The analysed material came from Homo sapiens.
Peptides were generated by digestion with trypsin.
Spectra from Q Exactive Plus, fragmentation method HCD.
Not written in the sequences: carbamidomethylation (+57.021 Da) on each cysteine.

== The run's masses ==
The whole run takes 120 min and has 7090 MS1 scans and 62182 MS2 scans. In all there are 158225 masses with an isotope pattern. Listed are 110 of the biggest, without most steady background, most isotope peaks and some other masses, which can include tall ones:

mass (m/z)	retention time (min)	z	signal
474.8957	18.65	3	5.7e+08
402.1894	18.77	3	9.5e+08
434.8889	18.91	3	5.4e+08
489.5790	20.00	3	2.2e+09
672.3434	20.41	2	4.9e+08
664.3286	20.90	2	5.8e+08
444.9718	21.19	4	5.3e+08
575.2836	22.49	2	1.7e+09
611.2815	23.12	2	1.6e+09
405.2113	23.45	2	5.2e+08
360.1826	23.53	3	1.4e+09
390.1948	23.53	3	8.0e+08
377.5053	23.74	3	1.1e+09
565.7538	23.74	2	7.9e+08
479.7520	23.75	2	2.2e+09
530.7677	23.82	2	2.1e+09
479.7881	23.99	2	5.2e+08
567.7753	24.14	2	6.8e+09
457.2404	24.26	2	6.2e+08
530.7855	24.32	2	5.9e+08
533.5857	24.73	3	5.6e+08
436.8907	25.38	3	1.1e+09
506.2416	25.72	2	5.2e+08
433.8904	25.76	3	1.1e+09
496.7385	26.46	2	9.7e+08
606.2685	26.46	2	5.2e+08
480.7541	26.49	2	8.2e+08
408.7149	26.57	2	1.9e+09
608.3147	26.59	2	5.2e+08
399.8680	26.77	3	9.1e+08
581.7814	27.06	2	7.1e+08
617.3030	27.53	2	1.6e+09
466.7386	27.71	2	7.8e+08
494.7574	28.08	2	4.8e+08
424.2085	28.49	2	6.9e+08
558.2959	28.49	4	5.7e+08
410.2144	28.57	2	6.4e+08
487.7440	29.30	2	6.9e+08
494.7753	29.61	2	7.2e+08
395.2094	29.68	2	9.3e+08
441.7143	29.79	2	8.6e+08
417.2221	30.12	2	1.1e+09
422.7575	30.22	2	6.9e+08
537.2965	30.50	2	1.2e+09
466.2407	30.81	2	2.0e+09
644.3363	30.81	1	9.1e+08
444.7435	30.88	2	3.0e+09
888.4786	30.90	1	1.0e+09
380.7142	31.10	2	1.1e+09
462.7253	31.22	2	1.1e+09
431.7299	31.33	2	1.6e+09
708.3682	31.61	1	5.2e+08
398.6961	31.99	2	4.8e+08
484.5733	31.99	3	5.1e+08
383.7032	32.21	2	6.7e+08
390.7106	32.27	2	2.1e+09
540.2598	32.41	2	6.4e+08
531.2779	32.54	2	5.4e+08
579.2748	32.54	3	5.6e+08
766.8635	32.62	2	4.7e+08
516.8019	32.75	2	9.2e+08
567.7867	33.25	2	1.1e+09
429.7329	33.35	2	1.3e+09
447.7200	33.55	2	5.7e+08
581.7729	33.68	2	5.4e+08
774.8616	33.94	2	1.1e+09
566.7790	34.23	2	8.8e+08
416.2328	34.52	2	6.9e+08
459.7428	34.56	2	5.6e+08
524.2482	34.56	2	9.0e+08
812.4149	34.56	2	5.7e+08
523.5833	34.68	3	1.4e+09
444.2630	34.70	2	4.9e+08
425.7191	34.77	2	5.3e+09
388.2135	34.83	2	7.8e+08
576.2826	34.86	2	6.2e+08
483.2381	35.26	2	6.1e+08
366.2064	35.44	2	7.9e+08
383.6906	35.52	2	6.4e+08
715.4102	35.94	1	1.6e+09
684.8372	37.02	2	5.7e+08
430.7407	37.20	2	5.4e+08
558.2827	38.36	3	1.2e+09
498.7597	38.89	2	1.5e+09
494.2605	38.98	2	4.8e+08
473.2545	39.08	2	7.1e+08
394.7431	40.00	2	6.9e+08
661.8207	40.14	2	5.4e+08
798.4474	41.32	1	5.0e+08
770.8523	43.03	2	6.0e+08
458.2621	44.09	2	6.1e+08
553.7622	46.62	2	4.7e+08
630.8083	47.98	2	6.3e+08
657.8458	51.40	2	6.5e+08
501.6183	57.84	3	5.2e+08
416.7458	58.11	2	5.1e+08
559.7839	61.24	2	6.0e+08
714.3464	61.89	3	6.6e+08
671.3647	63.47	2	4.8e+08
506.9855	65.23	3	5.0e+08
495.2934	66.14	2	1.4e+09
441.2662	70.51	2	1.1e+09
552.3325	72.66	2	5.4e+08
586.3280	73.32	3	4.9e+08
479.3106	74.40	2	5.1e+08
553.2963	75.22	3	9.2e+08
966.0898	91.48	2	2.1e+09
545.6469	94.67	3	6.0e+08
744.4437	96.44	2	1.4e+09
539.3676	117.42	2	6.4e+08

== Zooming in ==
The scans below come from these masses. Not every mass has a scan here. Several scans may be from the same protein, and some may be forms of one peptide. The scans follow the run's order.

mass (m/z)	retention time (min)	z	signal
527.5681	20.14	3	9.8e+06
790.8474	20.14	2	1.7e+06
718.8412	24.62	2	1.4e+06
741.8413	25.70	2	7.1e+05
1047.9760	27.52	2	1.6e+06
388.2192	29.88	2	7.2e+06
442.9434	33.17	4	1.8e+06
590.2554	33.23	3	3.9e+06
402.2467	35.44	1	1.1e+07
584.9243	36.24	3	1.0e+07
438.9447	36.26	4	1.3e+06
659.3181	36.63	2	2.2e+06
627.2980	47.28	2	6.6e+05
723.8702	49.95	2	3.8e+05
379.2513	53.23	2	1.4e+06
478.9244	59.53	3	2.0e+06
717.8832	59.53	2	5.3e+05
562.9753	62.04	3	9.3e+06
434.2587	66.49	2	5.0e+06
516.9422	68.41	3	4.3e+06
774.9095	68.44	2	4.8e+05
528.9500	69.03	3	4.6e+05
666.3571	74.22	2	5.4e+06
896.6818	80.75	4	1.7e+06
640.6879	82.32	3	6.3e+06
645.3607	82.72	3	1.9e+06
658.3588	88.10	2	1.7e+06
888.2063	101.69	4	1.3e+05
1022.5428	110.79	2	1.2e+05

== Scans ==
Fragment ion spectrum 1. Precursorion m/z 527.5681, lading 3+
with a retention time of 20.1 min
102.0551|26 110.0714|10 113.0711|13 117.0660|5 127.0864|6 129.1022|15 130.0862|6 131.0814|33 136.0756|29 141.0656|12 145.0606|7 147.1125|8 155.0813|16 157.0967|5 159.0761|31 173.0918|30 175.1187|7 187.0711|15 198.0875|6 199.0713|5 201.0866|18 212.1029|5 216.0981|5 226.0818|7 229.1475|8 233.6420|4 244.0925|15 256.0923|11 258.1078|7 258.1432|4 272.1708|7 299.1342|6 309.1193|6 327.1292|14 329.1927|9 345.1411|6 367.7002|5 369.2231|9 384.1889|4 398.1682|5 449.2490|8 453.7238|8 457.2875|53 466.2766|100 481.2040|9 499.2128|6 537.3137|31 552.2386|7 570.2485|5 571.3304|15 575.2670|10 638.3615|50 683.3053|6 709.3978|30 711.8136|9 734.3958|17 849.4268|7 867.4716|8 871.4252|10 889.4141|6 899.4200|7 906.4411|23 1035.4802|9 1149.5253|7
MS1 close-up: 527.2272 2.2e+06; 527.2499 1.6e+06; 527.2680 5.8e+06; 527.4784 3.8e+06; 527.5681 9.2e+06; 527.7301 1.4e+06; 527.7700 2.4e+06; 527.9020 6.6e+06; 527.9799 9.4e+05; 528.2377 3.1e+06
Assigned peaks:
- 102.0551: imm(E)
- 129.1022: y1-H2O
- 130.0862: y1-NH3
- 131.0814: a2
- 136.0756: imm(Y)
- 141.0656: b2-H2O
- 147.1125: y1
- 159.0761: b2
- 198.0875: b3-H2O
- 216.0981: b3
- 229.1475: y4++
- 367.7002: y6++
- 453.7238: y8++
- 457.2875: y4
- 571.3304: y5
- 575.2670: y10++
- 683.3053: y12++
- 711.8136: y13++
- 734.3958: y6
- 849.4268: y7
- 889.4141: y8-NH3
- 906.4411: y8
- 1035.4802: y9
- 1149.5253: y10
Possible peptides:
#1 ASGSENEGDYNPGRK, 99%

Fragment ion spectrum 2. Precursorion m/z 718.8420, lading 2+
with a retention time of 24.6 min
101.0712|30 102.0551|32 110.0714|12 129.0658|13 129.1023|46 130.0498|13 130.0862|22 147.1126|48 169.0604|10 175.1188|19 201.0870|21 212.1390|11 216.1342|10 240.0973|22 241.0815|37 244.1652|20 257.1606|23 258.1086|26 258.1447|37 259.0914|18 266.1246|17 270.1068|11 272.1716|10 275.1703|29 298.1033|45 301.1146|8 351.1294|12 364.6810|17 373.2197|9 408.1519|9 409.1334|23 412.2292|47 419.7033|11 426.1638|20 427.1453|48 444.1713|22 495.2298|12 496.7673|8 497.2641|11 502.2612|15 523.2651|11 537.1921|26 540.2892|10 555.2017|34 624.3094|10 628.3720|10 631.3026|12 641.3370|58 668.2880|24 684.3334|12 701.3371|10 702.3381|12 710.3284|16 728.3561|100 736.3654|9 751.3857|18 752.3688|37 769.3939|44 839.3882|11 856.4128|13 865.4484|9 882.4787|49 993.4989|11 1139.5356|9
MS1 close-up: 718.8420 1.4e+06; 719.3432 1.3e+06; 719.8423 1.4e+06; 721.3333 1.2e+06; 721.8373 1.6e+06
Assigned peaks:
- 101.0712: imm(Q)
- 102.0551: a1
- 110.0714: imm(H)
- 129.1023: y1-H2O
- 130.0862: y1-NH3
- 147.1126: y1
- 169.0604: b2-H2O
- 240.0973: internal EQ-H2O
- 241.0815: internal E[Dehydrated]E
- 257.1606: y2-H2O
- 258.1086: internal EQ
- 258.1447: y2-NH3
- 266.1246: internal QH
- 270.1068: a3
- 275.1703: y2
- 298.1033: b3
- 409.1334: b4-H2O
- 412.2292: y3
- 426.1638: internal GE[Dehydrated]EQ
- 427.1453: b4
- 495.2298: internal QTQH
- 496.7673: y8-H2O++
- 523.2651: y4-NH3
- 537.1921: b5-H2O
- 540.2892: y4
- 555.2017: b5
- 624.3094: y5-NH3
- 641.3370: y5
- 668.2880: b6
- 710.3284: parent-NH3++
- 751.3857: y6-H2O
- 752.3688: y6-NH3
- 769.3939: y6
- 865.4484: y7-NH3
- 882.4787: y7
Possible peptides:
#1 EGE[Dehydrated]EQLQTQHQK, 35%
#2 EGEE[Dehydrated]QLQTQHQK, 30%
#3 E[Dehydrated]GEEQLQTQHQK, 25%
Localization is not certain.

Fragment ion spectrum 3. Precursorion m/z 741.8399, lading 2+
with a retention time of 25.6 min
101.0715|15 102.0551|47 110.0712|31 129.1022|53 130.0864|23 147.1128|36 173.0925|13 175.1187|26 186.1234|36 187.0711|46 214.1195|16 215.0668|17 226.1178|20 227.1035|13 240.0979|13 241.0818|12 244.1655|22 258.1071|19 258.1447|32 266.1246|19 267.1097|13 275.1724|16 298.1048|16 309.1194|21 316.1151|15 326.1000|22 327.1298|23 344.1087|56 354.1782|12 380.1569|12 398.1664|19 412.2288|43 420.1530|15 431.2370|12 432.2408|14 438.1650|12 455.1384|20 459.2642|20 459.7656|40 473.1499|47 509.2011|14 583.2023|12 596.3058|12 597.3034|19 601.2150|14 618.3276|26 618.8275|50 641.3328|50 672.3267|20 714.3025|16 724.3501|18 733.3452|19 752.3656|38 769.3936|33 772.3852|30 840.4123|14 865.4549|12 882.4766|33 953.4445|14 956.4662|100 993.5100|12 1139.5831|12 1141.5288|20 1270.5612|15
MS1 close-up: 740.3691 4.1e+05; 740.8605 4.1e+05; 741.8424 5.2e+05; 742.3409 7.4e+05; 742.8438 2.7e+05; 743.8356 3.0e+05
Assigned peaks:
- 101.0715: imm(Q)
- 102.0551: imm(E)
- 110.0712: imm(H)
- 129.1022: y1-H2O
- 130.0864: y1-NH3
- 147.1128: y1
- 187.0711: a2
- 215.0668: b2
- 240.0979: internal EQ-H2O
- 258.1071: internal EQ
- 258.1447: y2-NH3
- 266.1246: internal QH
- 275.1724: y2
- 316.1151: a3
- 326.1000: b3-H2O
- 344.1087: b3
- 412.2288: y3
- 455.1384: b4-H2O
- 473.1499: b4
- 583.2023: b5-H2O
- 601.2150: b5
- 641.3328: y5
- 714.3025: b6
- 733.3452: parent-NH3++
- 752.3656: y6-NH3
- 769.3936: y6
- 865.4549: y7-NH3
- 882.4766: y7
- 993.5100: y8-NH3
- 1139.5831: y9
Possible peptides:
#1 [Formyl]-EGEEQLQTQHQK, 90%

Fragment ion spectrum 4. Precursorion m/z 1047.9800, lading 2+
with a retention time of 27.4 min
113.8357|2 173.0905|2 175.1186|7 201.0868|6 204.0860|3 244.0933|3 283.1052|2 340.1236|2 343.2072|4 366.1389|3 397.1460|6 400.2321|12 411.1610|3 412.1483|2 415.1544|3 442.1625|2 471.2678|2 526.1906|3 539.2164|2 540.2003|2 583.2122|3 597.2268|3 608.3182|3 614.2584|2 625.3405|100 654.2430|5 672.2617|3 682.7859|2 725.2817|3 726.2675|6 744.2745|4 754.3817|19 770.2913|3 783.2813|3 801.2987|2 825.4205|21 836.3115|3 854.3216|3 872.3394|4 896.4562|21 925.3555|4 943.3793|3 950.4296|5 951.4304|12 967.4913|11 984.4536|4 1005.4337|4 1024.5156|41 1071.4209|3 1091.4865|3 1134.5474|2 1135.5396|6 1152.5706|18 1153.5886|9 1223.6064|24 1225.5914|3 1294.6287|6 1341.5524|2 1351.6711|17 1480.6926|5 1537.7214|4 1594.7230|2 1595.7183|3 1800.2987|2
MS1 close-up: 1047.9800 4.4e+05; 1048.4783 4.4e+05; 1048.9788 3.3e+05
Assigned peaks:
- 173.0905: a2
- 175.1186: y1
- 201.0868: b2
- 244.0933: internal EGG
- 343.2072: y3
- 400.2321: y4
- 471.2678: y5
- 540.2003: b7-H2O
- 597.2268: b8-H2O
- 608.3182: y7-NH3
- 625.3405: y7
- 726.2675: b9-H2O
- 744.2745: b9
- 754.3817: y8
- 783.2813: b10-H2O
- 801.2987: b10
- 825.4205: y9
- 854.3216: b11-H2O
- 872.3394: b11
- 896.4562: y10
- 925.3555: b12-H2O
- 943.3793: b12
- 967.4913: y11
- 1024.5156: y12
- 1071.4209: b13
- 1134.5474: y13-H2O
- 1135.5396: y13-NH3
- 1152.5706: y13
- 1223.6064: y14
- 1294.6287: y15
- 1341.5524: b17
- 1351.6711: y16
- 1480.6926: y17
- 1537.7214: y18
Possible peptides:
#1 AEEGGGGGEGAAQGAAAEPGAGPAR, 99%

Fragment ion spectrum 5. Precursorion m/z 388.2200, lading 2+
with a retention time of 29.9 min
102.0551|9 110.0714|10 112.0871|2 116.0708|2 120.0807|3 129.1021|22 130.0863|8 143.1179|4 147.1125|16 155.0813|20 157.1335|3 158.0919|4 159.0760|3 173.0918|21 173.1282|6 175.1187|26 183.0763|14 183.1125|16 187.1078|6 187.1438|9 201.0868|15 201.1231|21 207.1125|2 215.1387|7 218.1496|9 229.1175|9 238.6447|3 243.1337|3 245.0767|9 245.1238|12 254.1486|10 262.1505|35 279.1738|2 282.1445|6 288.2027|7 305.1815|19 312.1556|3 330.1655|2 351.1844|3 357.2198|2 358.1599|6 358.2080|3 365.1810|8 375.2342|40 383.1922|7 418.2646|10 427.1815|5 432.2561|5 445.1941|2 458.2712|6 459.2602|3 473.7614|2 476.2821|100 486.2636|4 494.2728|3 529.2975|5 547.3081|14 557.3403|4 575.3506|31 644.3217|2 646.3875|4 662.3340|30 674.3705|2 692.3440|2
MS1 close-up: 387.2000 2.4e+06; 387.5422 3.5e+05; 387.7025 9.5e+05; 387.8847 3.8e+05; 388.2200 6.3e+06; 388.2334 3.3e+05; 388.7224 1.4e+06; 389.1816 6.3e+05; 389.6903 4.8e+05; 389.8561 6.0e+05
Assigned peaks:
- 102.0551: a1
- 112.0871: imm(R-NH3)
- 158.0919: y1-NH3
- 173.0918: a2
- 173.1282: internal VT-CO
- 175.1187: y1
- 183.0763: b2-H2O
- 183.1125: internal VT-H2O
- 187.1438: internal TL-CO
- 201.0868: b2
- 201.1231: internal VT
- 215.1387: internal TL
- 238.6447: y4++
- 245.1238: y2-NH3
- 262.1505: y2
- 279.1738: y5-H2O++
- 282.1445: b3-H2O
- 357.2198: y3-H2O
- 358.2080: y3-NH3
- 375.2342: y3
- 383.1922: b4-H2O
- 458.2712: y4-H2O
- 459.2602: y4-NH3
- 476.2821: y4
- 557.3403: y5-H2O
- 575.3506: y5
- 646.3875: y6
Possible peptides:
#1 EAVTLSR, 99%
Probably mixed in: LDELSAK (2+, m/z 388.21): y1 147.1125, y2 218.1496, b2 229.1175, y3 305.1815, b3 358.1599, y4 418.2646, y5 547.3081, y6 662.3340

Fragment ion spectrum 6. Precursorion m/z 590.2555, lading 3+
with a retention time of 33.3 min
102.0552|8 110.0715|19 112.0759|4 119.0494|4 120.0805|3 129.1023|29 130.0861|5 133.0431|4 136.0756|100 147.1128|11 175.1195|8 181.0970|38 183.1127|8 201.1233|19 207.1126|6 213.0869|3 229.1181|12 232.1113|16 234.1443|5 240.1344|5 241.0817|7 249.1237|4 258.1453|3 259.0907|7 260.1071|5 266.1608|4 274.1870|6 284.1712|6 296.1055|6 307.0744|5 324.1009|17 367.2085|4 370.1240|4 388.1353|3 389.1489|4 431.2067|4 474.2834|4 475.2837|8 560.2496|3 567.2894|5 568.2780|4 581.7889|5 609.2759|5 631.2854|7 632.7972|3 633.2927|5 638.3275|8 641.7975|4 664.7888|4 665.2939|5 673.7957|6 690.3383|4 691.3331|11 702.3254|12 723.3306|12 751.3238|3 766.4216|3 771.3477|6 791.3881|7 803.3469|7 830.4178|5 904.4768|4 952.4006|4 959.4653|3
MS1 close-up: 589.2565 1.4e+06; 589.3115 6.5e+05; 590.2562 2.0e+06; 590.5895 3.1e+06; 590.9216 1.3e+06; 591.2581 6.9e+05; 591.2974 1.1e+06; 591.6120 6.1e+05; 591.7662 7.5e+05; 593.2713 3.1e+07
Assigned peaks:
- 102.0552: imm(E)
- 110.0715: imm(H)
- 129.1023: y1-H2O
- 130.0861: y1-NH3
- 133.0431: imm(C(cam))
- 136.0756: imm(Y)
- 147.1128: y1
- 201.1233: internal VE-CO
- 229.1181: internal VE
- 232.1113: internal CV-CO
- 240.1344: internal EK-H2O
- 241.0817: internal EE-H2O
- 258.1453: internal EK
- 259.0907: internal EE
- 260.1071: internal CV
- 266.1608: y2-H2O
- 284.1712: y2
- 296.1055: a2
- 324.1009: b2
- 367.2085: y3-CH4SO
- 370.1240: internal EEE-H2O
- 388.1353: internal EEE
- 389.1489: internal CVE
- 431.2067: y3
- 560.2496: y4
- 567.2894: y5-CH4SO
- 609.2759: y10++
- 631.2854: y5
- 638.3275: y6-CH4SO
- 641.7975: y11-CH4SO++
- 664.7888: y11-H2O++
- 665.2939: y11-H2O++ isotope
- 673.7957: y11++
- 691.3331: y12-CH4SO++
- 702.3254: y6
- 723.3306: y12++
- 766.4216: y7-CH4SO
- 771.3477: y13-CH4SO++
- 803.3469: y13++
- 830.4178: y7
- 959.4653: y8
Possible peptides:
#1 YCVEEEEKAAEM[Oxidation]HK, 99%

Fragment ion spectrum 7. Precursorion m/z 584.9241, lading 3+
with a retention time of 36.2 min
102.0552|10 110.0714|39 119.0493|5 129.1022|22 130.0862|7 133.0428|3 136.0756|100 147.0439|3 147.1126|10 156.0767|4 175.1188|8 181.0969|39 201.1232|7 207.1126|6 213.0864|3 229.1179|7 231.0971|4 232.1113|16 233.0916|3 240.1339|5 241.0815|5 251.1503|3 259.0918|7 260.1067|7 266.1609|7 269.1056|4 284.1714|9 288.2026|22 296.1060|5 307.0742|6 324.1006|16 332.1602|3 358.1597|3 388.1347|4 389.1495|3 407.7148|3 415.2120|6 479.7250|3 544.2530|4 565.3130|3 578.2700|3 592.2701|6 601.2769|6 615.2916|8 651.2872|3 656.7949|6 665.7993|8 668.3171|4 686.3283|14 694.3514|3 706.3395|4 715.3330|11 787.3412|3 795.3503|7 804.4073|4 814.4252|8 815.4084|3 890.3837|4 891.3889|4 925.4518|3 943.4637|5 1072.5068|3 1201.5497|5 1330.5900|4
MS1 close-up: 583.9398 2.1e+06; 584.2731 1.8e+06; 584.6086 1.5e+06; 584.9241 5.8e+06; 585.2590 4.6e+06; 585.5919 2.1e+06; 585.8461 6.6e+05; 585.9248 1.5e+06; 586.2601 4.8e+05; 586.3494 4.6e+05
Compared with scan 6, this peptide measures about 15.99 Da lighter. Recurring here: that scan's b2, y1 and y2. Shifted by that mass: scan 6's y3 to 415.2120, y4 to 544.2530, y5 to 615.2916, y6 to 686.3283, y7 to 814.4252.
Assigned peaks:
- 102.0552: imm(E)
- 110.0714: imm(H)
- 129.1022: y1-H2O
- 130.0862: y1-NH3
- 133.0428: imm(C(cam))
- 136.0756: imm(Y)
- 147.1126: y1
- 201.1232: internal VE-CO
- 229.1179: internal VE
- 231.0971: internal EE-CO
- 232.1113: internal CV-CO
- 241.0815: internal EE-H2O
- 259.0918: internal EE
- 260.1067: internal CV
- 266.1609: y2-H2O
- 269.1056: internal MH
- 284.1714: y2
- 296.1060: a2
- 324.1006: b2
- 358.1597: internal VEE
- 388.1347: internal EEE
- 389.1495: internal CVE
- 407.7148: y7++
- 415.2120: y3
- 544.2530: y4
- 592.2701: y10-H2O++
- 601.2769: y10++
- 615.2916: y5
- 656.7949: y11-H2O++
- 665.7993: y11++
- 668.3171: y6-H2O
- 686.3283: y6
- 715.3330: y12++
- 795.3503: y13++
- 814.4252: y7
- 925.4518: y8-H2O
- 943.4637: y8
- 1072.5068: y9
- 1201.5497: y10
- 1330.5900: y11
Possible peptides:
#1 YCVEEEEKAAEMHK, 99%

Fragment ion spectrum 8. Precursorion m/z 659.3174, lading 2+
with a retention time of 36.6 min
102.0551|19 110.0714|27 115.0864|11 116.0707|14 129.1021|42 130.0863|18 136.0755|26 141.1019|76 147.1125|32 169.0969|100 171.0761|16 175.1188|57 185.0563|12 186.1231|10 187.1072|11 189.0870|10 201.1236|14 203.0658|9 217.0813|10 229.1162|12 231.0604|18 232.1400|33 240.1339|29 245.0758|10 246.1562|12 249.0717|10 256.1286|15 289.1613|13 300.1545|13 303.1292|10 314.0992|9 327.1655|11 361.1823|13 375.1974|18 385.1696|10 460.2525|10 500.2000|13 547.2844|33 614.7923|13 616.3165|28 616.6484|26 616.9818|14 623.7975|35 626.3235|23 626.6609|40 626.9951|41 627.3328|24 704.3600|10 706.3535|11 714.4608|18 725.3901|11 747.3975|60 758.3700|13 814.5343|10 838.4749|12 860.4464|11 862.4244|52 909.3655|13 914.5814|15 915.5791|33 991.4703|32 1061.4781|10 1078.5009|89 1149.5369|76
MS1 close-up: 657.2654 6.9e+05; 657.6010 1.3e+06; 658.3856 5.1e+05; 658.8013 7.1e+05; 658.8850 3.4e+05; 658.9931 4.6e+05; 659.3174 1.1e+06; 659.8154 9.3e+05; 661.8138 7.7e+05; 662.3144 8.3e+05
Assigned peaks:
- 102.0551: imm(E)
- 141.1019: a2
- 169.0969: b2
- 175.1188: y1
- 185.0563: internal DS-H2O
- 187.1072: internal SV
- 189.0870: internal SE-CO
- 201.1236: internal SL
- 203.0658: internal DS
- 217.0813: internal SE
- 229.1162: internal VE
- 232.1400: y2
- 240.1339: b3
- 245.0758: internal ED
- 256.1286: internal PAS
- 327.1655: b4
- 361.1823: y3
- 385.1696: internal PASE
- 460.2525: y4
- 500.2000: internal PASED
- 547.2844: y5
- 614.7923: y12-H2O++
- 623.7975: y12++
- 747.3975: y7
- 862.4244: y8
- 991.4703: y9
- 1061.4781: y10-NH3
- 1078.5009: y10
- 1149.5369: y11
Possible peptides:
#1 APASEDSLSVEGR, 99%

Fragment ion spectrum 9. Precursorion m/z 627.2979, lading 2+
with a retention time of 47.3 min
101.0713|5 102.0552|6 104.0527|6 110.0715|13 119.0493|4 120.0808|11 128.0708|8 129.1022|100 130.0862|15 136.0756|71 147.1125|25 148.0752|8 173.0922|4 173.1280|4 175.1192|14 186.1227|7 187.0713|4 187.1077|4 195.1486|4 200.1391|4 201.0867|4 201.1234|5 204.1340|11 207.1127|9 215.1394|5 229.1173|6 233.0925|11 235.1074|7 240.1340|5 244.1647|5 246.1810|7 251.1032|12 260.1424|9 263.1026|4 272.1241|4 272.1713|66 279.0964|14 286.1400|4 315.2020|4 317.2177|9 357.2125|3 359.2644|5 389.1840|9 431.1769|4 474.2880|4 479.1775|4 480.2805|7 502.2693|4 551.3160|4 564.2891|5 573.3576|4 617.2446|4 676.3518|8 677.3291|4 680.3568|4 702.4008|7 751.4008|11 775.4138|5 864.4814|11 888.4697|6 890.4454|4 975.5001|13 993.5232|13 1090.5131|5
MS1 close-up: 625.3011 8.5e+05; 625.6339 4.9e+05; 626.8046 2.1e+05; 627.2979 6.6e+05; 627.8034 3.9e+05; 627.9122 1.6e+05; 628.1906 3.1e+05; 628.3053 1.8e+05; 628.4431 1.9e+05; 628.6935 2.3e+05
Assigned peaks:
- 102.0552: imm(E)
- 129.1022: y1-H2O
- 130.0862: y1-NH3
- 136.0756: imm(Y)
- 147.1125: y1
- 246.1810: y2
- 251.1032: a2
- 279.0964: b2
- 359.2644: y3
- 474.2880: y4
- 573.3576: y5
- 702.4008: y6
- 888.4697: y8
- 975.5001: y9
- 1090.5131: y10
Possible peptides:
#1 YDSGEEVDLVK, 99%
Probably mixed in: MKEIAEAYLGK (2+, m/z 626.83): y2 204.1340, b2 260.1424, y3 317.2177, b3 389.1840, y4 480.2805, b4 502.2693, y5 551.3160, y6 680.3568, y7 751.4008, y8 864.4814, y9 993.5232

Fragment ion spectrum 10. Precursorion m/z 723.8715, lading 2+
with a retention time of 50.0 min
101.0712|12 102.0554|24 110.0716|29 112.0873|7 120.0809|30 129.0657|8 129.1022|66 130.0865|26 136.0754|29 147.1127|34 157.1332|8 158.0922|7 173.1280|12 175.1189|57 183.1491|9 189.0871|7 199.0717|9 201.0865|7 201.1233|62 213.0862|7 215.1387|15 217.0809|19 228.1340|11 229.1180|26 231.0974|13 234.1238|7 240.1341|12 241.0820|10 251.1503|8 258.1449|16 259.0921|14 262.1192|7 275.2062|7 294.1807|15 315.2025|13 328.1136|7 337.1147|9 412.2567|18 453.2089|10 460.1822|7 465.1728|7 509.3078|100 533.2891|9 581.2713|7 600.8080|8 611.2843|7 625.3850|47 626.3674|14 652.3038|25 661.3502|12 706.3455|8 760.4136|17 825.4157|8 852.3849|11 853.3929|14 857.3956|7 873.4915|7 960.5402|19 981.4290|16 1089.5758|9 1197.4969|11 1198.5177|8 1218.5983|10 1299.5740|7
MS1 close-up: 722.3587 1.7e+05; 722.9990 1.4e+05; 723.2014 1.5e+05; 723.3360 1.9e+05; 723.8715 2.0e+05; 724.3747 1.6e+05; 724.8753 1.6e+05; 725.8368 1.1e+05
Assigned peaks:
- 101.0712: imm(Q)
- 102.0554: imm(E)
- 129.1022: y1-H2O
- 130.0865: y1-NH3
- 147.1127: y1
- 201.1233: a2
- 229.1180: b2
- 275.2062: y2
- 533.2891: y4
- 600.8080: y10-H2O++
- 661.3502: y5
- 760.4136: y6
- 873.4915: y7
- 960.5402: y8
- 1089.5758: y9
- 1218.5983: y10
Possible peptides:
#1 DLEESIVQEEKK, 99%

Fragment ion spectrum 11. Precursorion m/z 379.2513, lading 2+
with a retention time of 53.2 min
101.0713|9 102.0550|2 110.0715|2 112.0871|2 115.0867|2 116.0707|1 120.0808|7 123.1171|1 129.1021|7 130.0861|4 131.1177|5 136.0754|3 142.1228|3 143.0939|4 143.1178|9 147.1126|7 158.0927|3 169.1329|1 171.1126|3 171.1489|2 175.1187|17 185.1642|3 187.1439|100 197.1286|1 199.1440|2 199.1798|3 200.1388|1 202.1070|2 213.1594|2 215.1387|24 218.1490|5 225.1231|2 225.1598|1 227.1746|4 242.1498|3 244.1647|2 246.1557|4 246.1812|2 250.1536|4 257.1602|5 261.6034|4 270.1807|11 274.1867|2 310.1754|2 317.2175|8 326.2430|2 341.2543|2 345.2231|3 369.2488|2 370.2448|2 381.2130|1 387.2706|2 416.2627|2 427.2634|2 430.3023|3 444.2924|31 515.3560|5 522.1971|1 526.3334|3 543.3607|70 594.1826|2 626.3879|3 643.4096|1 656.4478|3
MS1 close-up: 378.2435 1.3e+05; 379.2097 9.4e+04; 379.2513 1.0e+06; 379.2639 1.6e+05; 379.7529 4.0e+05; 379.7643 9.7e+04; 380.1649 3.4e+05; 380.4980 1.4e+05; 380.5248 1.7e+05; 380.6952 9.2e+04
Assigned peaks:
- 112.0871: imm(R-NH3)
- 143.1178: internal GL-CO
- 158.0927: y1-NH3
- 171.1126: internal GL
- 175.1187: y1
- 185.1642: internal LV-CO
- 187.1439: a2
- 197.1286: b2-H2O
- 213.1594: internal LV
- 215.1387: b2
- 257.1602: y2-NH3
- 270.1807: internal LVG
- 274.1867: y2
- 369.2488: internal VGLV
- 370.2448: parent-H2O++
- 387.2706: y3
- 427.2634: y4-NH3
- 444.2924: y4
- 526.3334: y5-NH3
- 543.3607: y5
- 656.4478: y6
Possible peptides:
#1 TLVGLVR, 99%

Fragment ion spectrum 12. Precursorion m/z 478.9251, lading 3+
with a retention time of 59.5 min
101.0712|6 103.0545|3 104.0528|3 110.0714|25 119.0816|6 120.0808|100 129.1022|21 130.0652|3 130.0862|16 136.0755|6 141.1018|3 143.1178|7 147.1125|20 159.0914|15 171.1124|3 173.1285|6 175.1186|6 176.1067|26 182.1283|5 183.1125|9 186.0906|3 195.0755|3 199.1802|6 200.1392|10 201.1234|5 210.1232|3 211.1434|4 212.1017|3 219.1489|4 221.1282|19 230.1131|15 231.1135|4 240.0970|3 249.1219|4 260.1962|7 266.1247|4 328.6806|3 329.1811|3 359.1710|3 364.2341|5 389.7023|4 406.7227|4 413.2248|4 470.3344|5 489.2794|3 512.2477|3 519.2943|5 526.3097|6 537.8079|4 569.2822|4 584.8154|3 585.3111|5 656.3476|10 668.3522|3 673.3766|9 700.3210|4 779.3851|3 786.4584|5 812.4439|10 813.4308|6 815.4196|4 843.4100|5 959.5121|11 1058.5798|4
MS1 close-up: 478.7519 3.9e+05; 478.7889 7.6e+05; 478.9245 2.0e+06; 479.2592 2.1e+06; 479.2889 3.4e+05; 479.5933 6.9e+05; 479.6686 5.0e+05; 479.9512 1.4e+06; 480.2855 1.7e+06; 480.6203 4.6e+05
Assigned peaks:
- 101.0712: imm(Q)
- 104.0528: imm(M)
- 110.0714: imm(H)
- 120.0808: imm(F)
- 129.1022: y1-H2O
- 130.0862: y1-NH3
- 147.1125: y1
- 212.1017: internal TQ-H2O
- 221.1282: a2
- 230.1131: internal TQ
- 231.1135: b2-H2O
- 249.1219: b2
- 260.1962: y2
- 266.1247: internal HQ
- 328.6806: y5++
- 329.1811: internal TQV
- 359.1710: b3-H2O
- 406.7227: y7++
- 519.2943: y4
- 585.3111: y10-NH3++
- 656.3476: y5
- 812.4439: y7
- 959.5121: y8
- 1058.5798: y9
Possible peptides:
#1 FTQVFGVHQMLK, 99%

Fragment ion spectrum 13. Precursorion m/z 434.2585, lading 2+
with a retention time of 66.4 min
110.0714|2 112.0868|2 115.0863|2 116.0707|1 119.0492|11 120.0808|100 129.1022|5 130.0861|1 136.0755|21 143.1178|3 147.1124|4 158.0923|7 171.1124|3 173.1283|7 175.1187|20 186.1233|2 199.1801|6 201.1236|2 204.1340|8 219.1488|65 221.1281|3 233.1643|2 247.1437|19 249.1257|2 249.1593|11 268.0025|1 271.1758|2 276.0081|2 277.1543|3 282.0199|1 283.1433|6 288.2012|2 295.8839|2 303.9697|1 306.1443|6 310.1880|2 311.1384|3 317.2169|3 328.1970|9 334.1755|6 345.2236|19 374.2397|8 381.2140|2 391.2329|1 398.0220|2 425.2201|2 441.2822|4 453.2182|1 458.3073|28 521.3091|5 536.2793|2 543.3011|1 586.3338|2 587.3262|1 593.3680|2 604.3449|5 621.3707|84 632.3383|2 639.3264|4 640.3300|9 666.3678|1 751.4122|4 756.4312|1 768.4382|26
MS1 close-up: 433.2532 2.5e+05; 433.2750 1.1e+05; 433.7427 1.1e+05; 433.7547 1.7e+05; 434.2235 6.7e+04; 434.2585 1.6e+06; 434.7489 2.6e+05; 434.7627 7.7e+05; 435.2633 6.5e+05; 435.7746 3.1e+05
Assigned peaks:
- 112.0868: imm(R-NH3)
- 120.0808: imm(F)
- 136.0755: imm(Y)
- 143.1178: internal IG-CO
- 158.0923: y1-NH3
- 171.1124: internal IG
- 175.1187: y1
- 219.1488: a2
- 247.1437: b2
- 249.1593: internal YI-CO
- 271.1758: y2-NH3
- 277.1543: internal YI
- 283.1433: internal FY-CO
- 288.2012: y2
- 311.1384: internal FY
- 328.1970: y3-NH3
- 334.1755: internal YIG
- 345.2236: y3
- 441.2822: y4-NH3
- 458.3073: y4
- 604.3449: y5-NH3
- 621.3707: y5
- 751.4122: y6-NH3
- 768.4382: y6
Possible peptides:
#1 VFYIGLR, 99%

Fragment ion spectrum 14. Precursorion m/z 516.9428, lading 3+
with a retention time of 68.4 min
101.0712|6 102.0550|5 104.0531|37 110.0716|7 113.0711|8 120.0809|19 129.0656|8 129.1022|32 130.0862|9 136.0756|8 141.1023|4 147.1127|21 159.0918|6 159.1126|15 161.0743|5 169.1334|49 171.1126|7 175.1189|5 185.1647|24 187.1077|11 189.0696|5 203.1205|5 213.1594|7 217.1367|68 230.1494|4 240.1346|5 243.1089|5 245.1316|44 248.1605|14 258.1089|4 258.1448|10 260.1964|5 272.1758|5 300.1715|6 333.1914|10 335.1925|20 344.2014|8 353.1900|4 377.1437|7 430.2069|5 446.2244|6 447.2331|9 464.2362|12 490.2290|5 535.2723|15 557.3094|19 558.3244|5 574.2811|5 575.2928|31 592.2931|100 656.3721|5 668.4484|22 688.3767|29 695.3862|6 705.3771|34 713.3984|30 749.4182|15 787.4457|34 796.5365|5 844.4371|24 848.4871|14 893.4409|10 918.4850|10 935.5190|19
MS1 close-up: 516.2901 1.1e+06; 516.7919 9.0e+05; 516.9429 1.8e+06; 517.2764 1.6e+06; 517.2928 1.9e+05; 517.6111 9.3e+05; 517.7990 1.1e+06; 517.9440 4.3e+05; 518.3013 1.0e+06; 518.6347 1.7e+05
Assigned peaks:
- 102.0550: imm(E)
- 104.0531: imm(M)
- 129.1022: y1-H2O
- 130.0862: y1-NH3
- 147.1127: y1
- 230.1494: a2
- 240.1346: b2-H2O
- 248.1605: y2
- 258.1089: internal GAE
- 258.1448: b2
- 335.1925: y3
- 353.1900: y7++
- 446.2244: y4-H2O
- 464.2362: y4
- 535.2723: y5
- 557.3094: b4
- 574.2811: y6-H2O
- 592.2931: y6
- 656.3721: b5
- 695.3862: b6-H2O
- 705.3771: y7
- 713.3984: b6
- 844.4371: b7
- 893.4409: y9
Possible peptides:
#1 KEWLVGMLGAESTK, 99%

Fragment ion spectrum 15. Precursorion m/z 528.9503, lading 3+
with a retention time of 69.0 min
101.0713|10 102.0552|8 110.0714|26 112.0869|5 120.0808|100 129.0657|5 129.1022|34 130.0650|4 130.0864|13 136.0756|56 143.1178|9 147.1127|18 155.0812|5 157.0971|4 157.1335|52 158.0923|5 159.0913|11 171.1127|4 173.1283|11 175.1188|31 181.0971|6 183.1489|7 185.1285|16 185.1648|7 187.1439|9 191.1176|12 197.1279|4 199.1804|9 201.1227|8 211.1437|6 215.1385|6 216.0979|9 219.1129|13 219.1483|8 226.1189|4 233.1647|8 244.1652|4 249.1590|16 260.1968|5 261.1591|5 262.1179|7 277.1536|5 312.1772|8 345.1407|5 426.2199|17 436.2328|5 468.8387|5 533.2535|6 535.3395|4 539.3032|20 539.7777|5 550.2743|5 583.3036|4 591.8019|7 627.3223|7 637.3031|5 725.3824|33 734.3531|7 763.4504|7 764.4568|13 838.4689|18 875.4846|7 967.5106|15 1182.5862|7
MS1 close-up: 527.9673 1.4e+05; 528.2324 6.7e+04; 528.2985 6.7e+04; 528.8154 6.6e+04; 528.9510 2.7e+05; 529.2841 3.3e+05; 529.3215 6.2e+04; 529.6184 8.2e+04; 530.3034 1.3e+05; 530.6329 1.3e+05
Assigned peaks:
- 101.0713: imm(Q)
- 102.0552: imm(E)
- 110.0714: imm(H)
- 112.0869: imm(R-NH3)
- 120.0808: imm(F)
- 157.1335: a2
- 158.0923: y1-NH3
- 159.0913: imm(W)
- 175.1188: y1
- 185.1285: b2
- 191.1176: internal FA-CO
- 216.0979: internal SQ
- 219.1129: internal FA
- 233.1647: internal LF-CO
- 261.1591: internal LF
- 312.1772: y2
- 345.1407: internal SQE
- 426.2199: y3
- 539.3032: y4
- 539.7777: y8-NH3++
- 591.8019: y9++
- 627.3223: y10++
- 725.3824: y5
- 838.4689: y6
- 967.5106: y7
Possible peptides:
#1 ALFASQELWLNHR, 99%

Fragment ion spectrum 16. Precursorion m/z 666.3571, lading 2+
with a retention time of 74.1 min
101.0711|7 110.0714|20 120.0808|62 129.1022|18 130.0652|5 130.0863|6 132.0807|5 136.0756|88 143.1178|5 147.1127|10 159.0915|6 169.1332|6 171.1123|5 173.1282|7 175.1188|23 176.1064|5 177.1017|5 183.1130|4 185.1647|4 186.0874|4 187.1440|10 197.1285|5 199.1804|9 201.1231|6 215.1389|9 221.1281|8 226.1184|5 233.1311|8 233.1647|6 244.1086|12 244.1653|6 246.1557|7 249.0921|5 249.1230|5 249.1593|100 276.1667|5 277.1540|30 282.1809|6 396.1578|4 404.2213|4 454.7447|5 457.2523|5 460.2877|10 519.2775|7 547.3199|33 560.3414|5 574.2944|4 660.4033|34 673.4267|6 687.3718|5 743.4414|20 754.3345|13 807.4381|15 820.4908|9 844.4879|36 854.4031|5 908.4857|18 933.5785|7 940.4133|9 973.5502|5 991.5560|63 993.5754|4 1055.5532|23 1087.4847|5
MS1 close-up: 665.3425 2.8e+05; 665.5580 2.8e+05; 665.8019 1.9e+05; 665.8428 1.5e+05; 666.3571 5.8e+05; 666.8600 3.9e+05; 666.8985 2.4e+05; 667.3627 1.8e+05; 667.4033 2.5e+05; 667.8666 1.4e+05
Assigned peaks:
- 120.0808: imm(F)
- 136.0756: imm(Y)
- 173.1282: internal LS-CO
- 175.1188: y1
- 183.1130: internal LS-H2O
- 201.1231: internal LS
- 221.1281: internal FT-CO
- 246.1557: y2
- 249.0921: internal TM[Oxidation]
- 249.1230: internal FT
- 249.1593: a2
- 277.1540: b2
- 396.1578: internal FTM[Oxidation]
- 404.2213: y7++
- 454.7447: y8++
- 460.2877: y4
- 519.2775: y9-H2O++
- 547.3199: y5
- 660.4033: y6
- 743.4414: y7-CH4SO
- 807.4381: y7
- 844.4879: y8-CH4SO
- 854.4031: b7-H2O
- 908.4857: y8
- 991.5560: y9-CH4SO
- 1055.5532: y9
Possible peptides:
#1 YIFTM[Oxidation]LSTLAR, 99%
Probably mixed in: LTGQLFLGGSIVK (2+, m/z 666.90): y1 147.1127, b2 215.1389, y6 560.3414, y7 673.4267, y8 820.4908, y9 933.5785

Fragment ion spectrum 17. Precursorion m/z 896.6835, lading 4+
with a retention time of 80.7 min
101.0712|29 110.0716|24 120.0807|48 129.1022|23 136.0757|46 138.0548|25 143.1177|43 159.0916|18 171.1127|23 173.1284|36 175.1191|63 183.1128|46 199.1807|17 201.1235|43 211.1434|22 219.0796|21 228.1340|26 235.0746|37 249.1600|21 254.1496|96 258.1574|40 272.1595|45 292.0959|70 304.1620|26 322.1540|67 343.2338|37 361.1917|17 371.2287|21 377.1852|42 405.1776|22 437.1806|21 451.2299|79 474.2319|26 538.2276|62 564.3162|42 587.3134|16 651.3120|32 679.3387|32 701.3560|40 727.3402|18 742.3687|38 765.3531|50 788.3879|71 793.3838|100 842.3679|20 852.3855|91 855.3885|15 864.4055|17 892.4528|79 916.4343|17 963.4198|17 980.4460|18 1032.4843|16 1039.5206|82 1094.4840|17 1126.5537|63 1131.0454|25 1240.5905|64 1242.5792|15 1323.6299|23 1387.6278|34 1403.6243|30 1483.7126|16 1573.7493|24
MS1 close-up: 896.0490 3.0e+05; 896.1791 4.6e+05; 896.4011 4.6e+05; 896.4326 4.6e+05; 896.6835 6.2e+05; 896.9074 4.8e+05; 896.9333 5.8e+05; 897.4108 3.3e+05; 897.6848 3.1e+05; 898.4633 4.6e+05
Assigned peaks:
- 101.0712: imm(Q)
- 110.0716: imm(H)
- 120.0807: imm(F)
- 173.1284: a2
- 175.1191: y1
- 183.1128: b2-H2O
- 201.1235: b2
- 254.1496: b3-H2O
- 258.1574: y2-CH4SO
- 272.1595: b3
- 322.1540: y2
- 343.2338: a4
- 371.2287: b4
- 437.1806: y3
- 474.2319: y4-CH4SO
- 538.2276: y4
- 587.3134: y5-CH4SO
- 651.3120: y5
- 701.3560: y6-CH4SO
- 765.3531: y6
- 788.3879: y7-CH4SO
- 852.3855: y7
- 963.4198: y8-NH3
- 980.4460: y8
- 1094.4840: y9
- 1131.0454: b20++
Possible peptides:
#1 LSAVQFMLNNHTSEHFSFLGINNQSNLTDM[Oxidation]R picked at isotope +2, 80%

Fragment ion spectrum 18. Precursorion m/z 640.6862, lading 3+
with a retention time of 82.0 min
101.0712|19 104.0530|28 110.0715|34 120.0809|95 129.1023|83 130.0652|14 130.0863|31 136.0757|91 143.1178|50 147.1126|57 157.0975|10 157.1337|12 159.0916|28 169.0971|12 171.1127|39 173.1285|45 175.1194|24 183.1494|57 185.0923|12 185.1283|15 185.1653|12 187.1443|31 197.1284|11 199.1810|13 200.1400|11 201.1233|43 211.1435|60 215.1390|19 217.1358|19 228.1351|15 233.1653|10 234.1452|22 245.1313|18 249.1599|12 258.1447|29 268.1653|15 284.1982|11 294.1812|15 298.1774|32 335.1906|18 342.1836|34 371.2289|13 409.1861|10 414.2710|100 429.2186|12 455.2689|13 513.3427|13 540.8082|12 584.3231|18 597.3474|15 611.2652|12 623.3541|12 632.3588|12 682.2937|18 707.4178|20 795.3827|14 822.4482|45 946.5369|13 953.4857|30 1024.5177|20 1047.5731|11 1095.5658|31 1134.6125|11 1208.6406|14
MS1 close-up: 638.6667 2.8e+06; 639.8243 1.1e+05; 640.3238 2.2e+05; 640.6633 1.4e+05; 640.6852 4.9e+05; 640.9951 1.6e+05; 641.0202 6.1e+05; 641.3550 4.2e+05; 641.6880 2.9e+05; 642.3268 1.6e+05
Assigned peaks:
- 104.0530: imm(M)
- 110.0715: imm(H)
- 129.1023: y1-H2O
- 130.0863: y1-NH3
- 143.1178: a2
- 147.1126: y1
- 171.1127: b2
- 258.1447: internal GIS
- 268.1653: internal VPA
- 284.1982: b3
- 298.1774: internal ISP
- 342.1836: internal PLM
- 371.2289: b4
- 409.1861: internal N[Deamidated]GHV
- 414.2710: y4
- 429.2186: internal SPLM
- 455.2689: internal PLML
- 513.3427: y5
- 707.4178: y7
- 822.4482: y8
- 953.4857: y9
- 1024.5177: y10
- 1095.5658: y11
- 1208.6406: y12
Possible peptides:
#1 LGISPLMLAAMN[Deamidated]GHVPAVK, 99%

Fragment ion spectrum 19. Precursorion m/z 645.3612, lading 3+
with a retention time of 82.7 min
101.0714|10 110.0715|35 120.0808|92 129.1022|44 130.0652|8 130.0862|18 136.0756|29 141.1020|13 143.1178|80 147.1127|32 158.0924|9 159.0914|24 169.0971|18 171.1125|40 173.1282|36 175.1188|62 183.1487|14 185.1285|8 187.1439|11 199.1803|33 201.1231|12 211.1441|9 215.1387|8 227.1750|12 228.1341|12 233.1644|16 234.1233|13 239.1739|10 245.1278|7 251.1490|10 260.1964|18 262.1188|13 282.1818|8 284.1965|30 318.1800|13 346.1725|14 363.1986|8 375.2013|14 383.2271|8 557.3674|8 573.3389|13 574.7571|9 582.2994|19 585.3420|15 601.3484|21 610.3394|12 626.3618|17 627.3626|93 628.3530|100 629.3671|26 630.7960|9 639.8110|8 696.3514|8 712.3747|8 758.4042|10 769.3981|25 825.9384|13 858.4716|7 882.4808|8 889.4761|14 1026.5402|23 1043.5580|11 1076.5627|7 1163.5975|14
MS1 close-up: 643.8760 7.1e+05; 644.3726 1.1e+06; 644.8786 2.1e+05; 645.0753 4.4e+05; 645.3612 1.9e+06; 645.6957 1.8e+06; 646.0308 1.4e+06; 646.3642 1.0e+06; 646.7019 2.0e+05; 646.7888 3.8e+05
Assigned peaks:
- 110.0715: imm(H)
- 120.0808: imm(F)
- 129.1022: y1-H2O
- 130.0862: y1-NH3
- 143.1178: a2
- 147.1127: y1
- 159.0914: imm(W)
- 171.1125: b2
- 187.1439: y3++
- 260.1964: y2
- 284.1965: b3
- 375.2013: internal INF
- 557.3674: y5
- 582.2994: y9++
- 712.3747: y11++
- 758.4042: y6-NH3
- 769.3981: y12++
- 825.9384: y13++
- 882.4808: y14++
- 889.4761: y7
- 1026.5402: y8
- 1163.5975: y9
Possible peptides:
#1 GLLINFIHHNW[Dioxidation]PSLLK, 90%

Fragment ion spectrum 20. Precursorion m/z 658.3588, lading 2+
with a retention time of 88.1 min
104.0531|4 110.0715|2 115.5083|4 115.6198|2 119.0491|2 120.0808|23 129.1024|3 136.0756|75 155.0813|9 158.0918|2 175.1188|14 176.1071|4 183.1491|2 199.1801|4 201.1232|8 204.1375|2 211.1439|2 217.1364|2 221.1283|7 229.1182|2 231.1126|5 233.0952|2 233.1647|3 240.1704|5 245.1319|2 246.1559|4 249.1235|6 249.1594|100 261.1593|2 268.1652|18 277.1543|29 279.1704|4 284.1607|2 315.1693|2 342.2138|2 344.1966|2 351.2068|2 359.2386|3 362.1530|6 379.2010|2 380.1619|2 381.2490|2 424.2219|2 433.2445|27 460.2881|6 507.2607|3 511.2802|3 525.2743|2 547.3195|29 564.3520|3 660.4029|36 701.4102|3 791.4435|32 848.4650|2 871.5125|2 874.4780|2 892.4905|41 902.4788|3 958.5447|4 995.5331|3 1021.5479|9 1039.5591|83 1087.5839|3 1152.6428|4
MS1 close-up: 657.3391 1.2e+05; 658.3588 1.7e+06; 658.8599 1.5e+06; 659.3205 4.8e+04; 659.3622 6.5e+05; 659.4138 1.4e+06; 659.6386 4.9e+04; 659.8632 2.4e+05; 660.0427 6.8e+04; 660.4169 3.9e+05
Compared with scan 16, the neutral mass is about 16.00 Da lighter. The peaks in common include that scan's b2, y1, y2, y4, y5 and y6. Moved by the same mass: scan 16's y7 to 791.4435, y8 to 892.4905, y9 to 1039.5591.
Assigned peaks:
- 104.0531: imm(M)
- 120.0808: imm(F)
- 136.0756: imm(Y)
- 158.0918: y1-NH3
- 175.1188: y1
- 201.1232: internal LS
- 217.1364: internal ML-CO
- 221.1283: internal FT-CO
- 231.1126: internal FT-H2O
- 233.0952: internal TM
- 233.1647: internal IF-CO
- 245.1319: internal ML
- 246.1559: y2
- 249.1235: internal FT
- 249.1594: a2
- 261.1593: internal IF
- 277.1543: b2
- 342.2138: y3-NH3
- 359.2386: y3
- 362.1530: internal FTM-H2O
- 380.1619: internal FTM
- 424.2219: b3
- 460.2881: y4
- 507.2607: b4-H2O
- 511.2802: y9-H2O++
- 525.2743: b4
- 547.3195: y5
- 660.4029: y6
- 791.4435: y7
- 874.4780: y8-H2O
- 892.4905: y8
- 1021.5479: y9-H2O
- 1039.5591: y9
- 1152.6428: y10
Possible peptides:
#1 YIFTMLSTLAR, 99%

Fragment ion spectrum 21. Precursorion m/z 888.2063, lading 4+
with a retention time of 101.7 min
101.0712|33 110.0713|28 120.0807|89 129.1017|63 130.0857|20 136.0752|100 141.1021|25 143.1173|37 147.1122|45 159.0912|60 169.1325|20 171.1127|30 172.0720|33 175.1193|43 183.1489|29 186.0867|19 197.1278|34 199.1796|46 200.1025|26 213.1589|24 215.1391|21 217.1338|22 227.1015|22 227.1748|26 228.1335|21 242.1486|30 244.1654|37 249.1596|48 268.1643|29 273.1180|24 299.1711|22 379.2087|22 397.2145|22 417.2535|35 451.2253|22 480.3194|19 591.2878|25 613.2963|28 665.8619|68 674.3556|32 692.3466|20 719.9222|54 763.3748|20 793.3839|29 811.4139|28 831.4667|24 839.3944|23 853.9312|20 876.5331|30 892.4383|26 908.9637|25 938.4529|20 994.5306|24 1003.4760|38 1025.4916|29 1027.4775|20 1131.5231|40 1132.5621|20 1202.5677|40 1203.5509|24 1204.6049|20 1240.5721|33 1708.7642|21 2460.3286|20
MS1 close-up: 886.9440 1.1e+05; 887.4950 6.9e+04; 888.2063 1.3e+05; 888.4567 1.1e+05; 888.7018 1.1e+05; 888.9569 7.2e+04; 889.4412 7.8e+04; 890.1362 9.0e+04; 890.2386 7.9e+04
Assigned peaks:
- 101.0712: imm(Q)
- 110.0713: imm(H)
- 120.0807: imm(F)
- 129.1017: y1-H2O
- 130.0857: y1-NH3
- 147.1122: y1
- 159.0912: imm(W)
- 172.0720: b2
- 200.1025: internal AGA
- 273.1180: b3
- 299.1711: internal VQA
- 417.2535: y3
- 674.3556: y6
- 763.3748: y15-NH3++
- 938.4529: b18-H2O++
- 1003.4760: y9
- 1131.5231: y11
- 1202.5677: y12
Possible peptides:
#1 GNTPLWLASNGGHFDVVQLLVQAGADVDAADNRK picked at isotope +1, 50%
#2 GNTPLWLASN[Deamidated]GGHFDVVQLLVQAGADVDAADNRK, 10%
Deamidation and a 13C precursor both add about 1 Da.

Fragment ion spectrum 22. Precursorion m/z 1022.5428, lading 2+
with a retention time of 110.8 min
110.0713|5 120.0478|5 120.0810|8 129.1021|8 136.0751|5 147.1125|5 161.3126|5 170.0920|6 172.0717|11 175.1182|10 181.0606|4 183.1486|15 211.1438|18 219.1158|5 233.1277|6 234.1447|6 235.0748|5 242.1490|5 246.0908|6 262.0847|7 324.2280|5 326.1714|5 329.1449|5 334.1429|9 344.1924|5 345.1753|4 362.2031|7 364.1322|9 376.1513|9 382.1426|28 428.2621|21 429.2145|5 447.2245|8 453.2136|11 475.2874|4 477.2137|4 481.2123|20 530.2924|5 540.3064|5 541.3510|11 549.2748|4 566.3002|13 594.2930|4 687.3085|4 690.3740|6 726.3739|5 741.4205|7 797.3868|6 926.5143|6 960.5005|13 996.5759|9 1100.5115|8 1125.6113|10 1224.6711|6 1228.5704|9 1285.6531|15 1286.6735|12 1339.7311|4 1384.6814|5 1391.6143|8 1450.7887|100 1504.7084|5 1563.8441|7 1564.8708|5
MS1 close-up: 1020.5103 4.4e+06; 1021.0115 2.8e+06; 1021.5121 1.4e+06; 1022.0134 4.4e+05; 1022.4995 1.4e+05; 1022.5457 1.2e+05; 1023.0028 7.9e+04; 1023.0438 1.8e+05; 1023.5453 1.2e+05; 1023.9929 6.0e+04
Assigned peaks:
- 120.0810: imm(F)
- 175.1182: y1
- 183.1486: internal LP-CO
- 211.1438: internal LP
- 235.0748: internal SM[Oxidation]
- 326.1714: internal PEV
- 334.1429: internal SM[Oxidation]V
- 364.1322: b3-H2O
- 382.1426: b3
- 428.2621: y4
- 447.2245: internal SM[Oxidation]VL
- 453.2136: a4
- 481.2123: b4
- 530.2924: b5-CH4SO
- 541.3510: y5
- 566.3002: a5
- 594.2930: b5
- 741.4205: y7
- 996.5759: y10
- 1125.6113: y11
- 1224.6711: y12
- 1285.6531: b12-H2O
- 1450.7887: y14
- 1563.8441: y15
Possible peptides:
#1 FSM[Oxidation]VLPEVEAALAEIPGVR, 99%

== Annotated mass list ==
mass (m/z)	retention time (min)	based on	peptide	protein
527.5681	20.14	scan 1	ASGSENEGDYNPGRK	TOP2B
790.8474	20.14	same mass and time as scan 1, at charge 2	ASGSENEGDYNPGRK	TOP2B
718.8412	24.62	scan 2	EGE[Dehydrated]EQLQTQHQK (site uncertain)	POLR2B
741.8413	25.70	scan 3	[Formyl]-EGEEQLQTQHQK	POLR2B
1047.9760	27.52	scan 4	AEEGGGGGEGAAQGAAAEPGAGPAR	TBC1D2B
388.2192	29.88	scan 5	EAVTLSR	PTGR3
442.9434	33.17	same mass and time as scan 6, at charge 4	YCVEEEEKAAEM[Oxidation]HK	GTF2I
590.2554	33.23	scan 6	YCVEEEEKAAEM[Oxidation]HK	GTF2I
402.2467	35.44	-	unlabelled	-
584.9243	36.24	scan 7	YCVEEEEKAAEMHK	GTF2I
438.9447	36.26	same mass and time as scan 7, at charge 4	YCVEEEEKAAEMHK	GTF2I
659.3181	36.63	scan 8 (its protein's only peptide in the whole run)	APASEDSLSVEGR	GPRIN2 (rests on one peptide)
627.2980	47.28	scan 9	YDSGEEVDLVK	FAM13B
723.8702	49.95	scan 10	DLEESIVQEEKK	TBC1D2B
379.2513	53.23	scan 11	TLVGLVR	XPO7
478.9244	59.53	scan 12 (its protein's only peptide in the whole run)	FTQVFGVHQMLK	TMEM186 (rests on one peptide)
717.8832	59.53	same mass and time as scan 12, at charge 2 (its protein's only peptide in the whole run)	FTQVFGVHQMLK	TMEM186 (rests on one peptide)
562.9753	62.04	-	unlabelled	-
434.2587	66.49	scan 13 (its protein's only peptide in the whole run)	VFYIGLR	PITHD1 (rests on one peptide)
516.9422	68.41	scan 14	KEWLVGMLGAESTK	TOP2B
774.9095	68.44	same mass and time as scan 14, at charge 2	KEWLVGMLGAESTK	TOP2B
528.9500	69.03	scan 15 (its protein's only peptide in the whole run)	ALFASQELWLNHR	ZNF574 (rests on one peptide)
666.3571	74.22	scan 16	YIFTM[Oxidation]LSTLAR	TOP2B
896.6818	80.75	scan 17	LSAVQFMLNNHTSEHFSFLGINNQSNLTDM[Oxidation]R picked at isotope +2 (uncertain)	XPO7, if the peptide is right
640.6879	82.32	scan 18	LGISPLMLAAMN[Deamidated]GHVPAVK	ANKHD1
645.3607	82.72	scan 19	GLLINFIHHNW[Dioxidation]PSLLK	TOP2B
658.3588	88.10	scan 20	YIFTMLSTLAR	TOP2B
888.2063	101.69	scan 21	GNTPLWLASNGGHFDVVQLLVQAGADVDAADNRK picked at isotope +1 (only a guess)	ANKHD1, if the peptide is right
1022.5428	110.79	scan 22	FSM[Oxidation]VLPEVEAALAEIPGVR	ISOC1

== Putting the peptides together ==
- Scans 1, 14, 16, 19 and 20: 4 peptides of DNA topoisomerase 2-beta (TOP2B, Q02880). These scans cover residues 572-587, 826-836, 1055-1068 and 1549-1563 of its 1626 residues.
- Scans 4 and 10: 2 peptides of TBC1 domain family member 2B (TBC1D2B, Q9UPU7). These scans cover residues 8-32 and 263-274 of its 963 residues.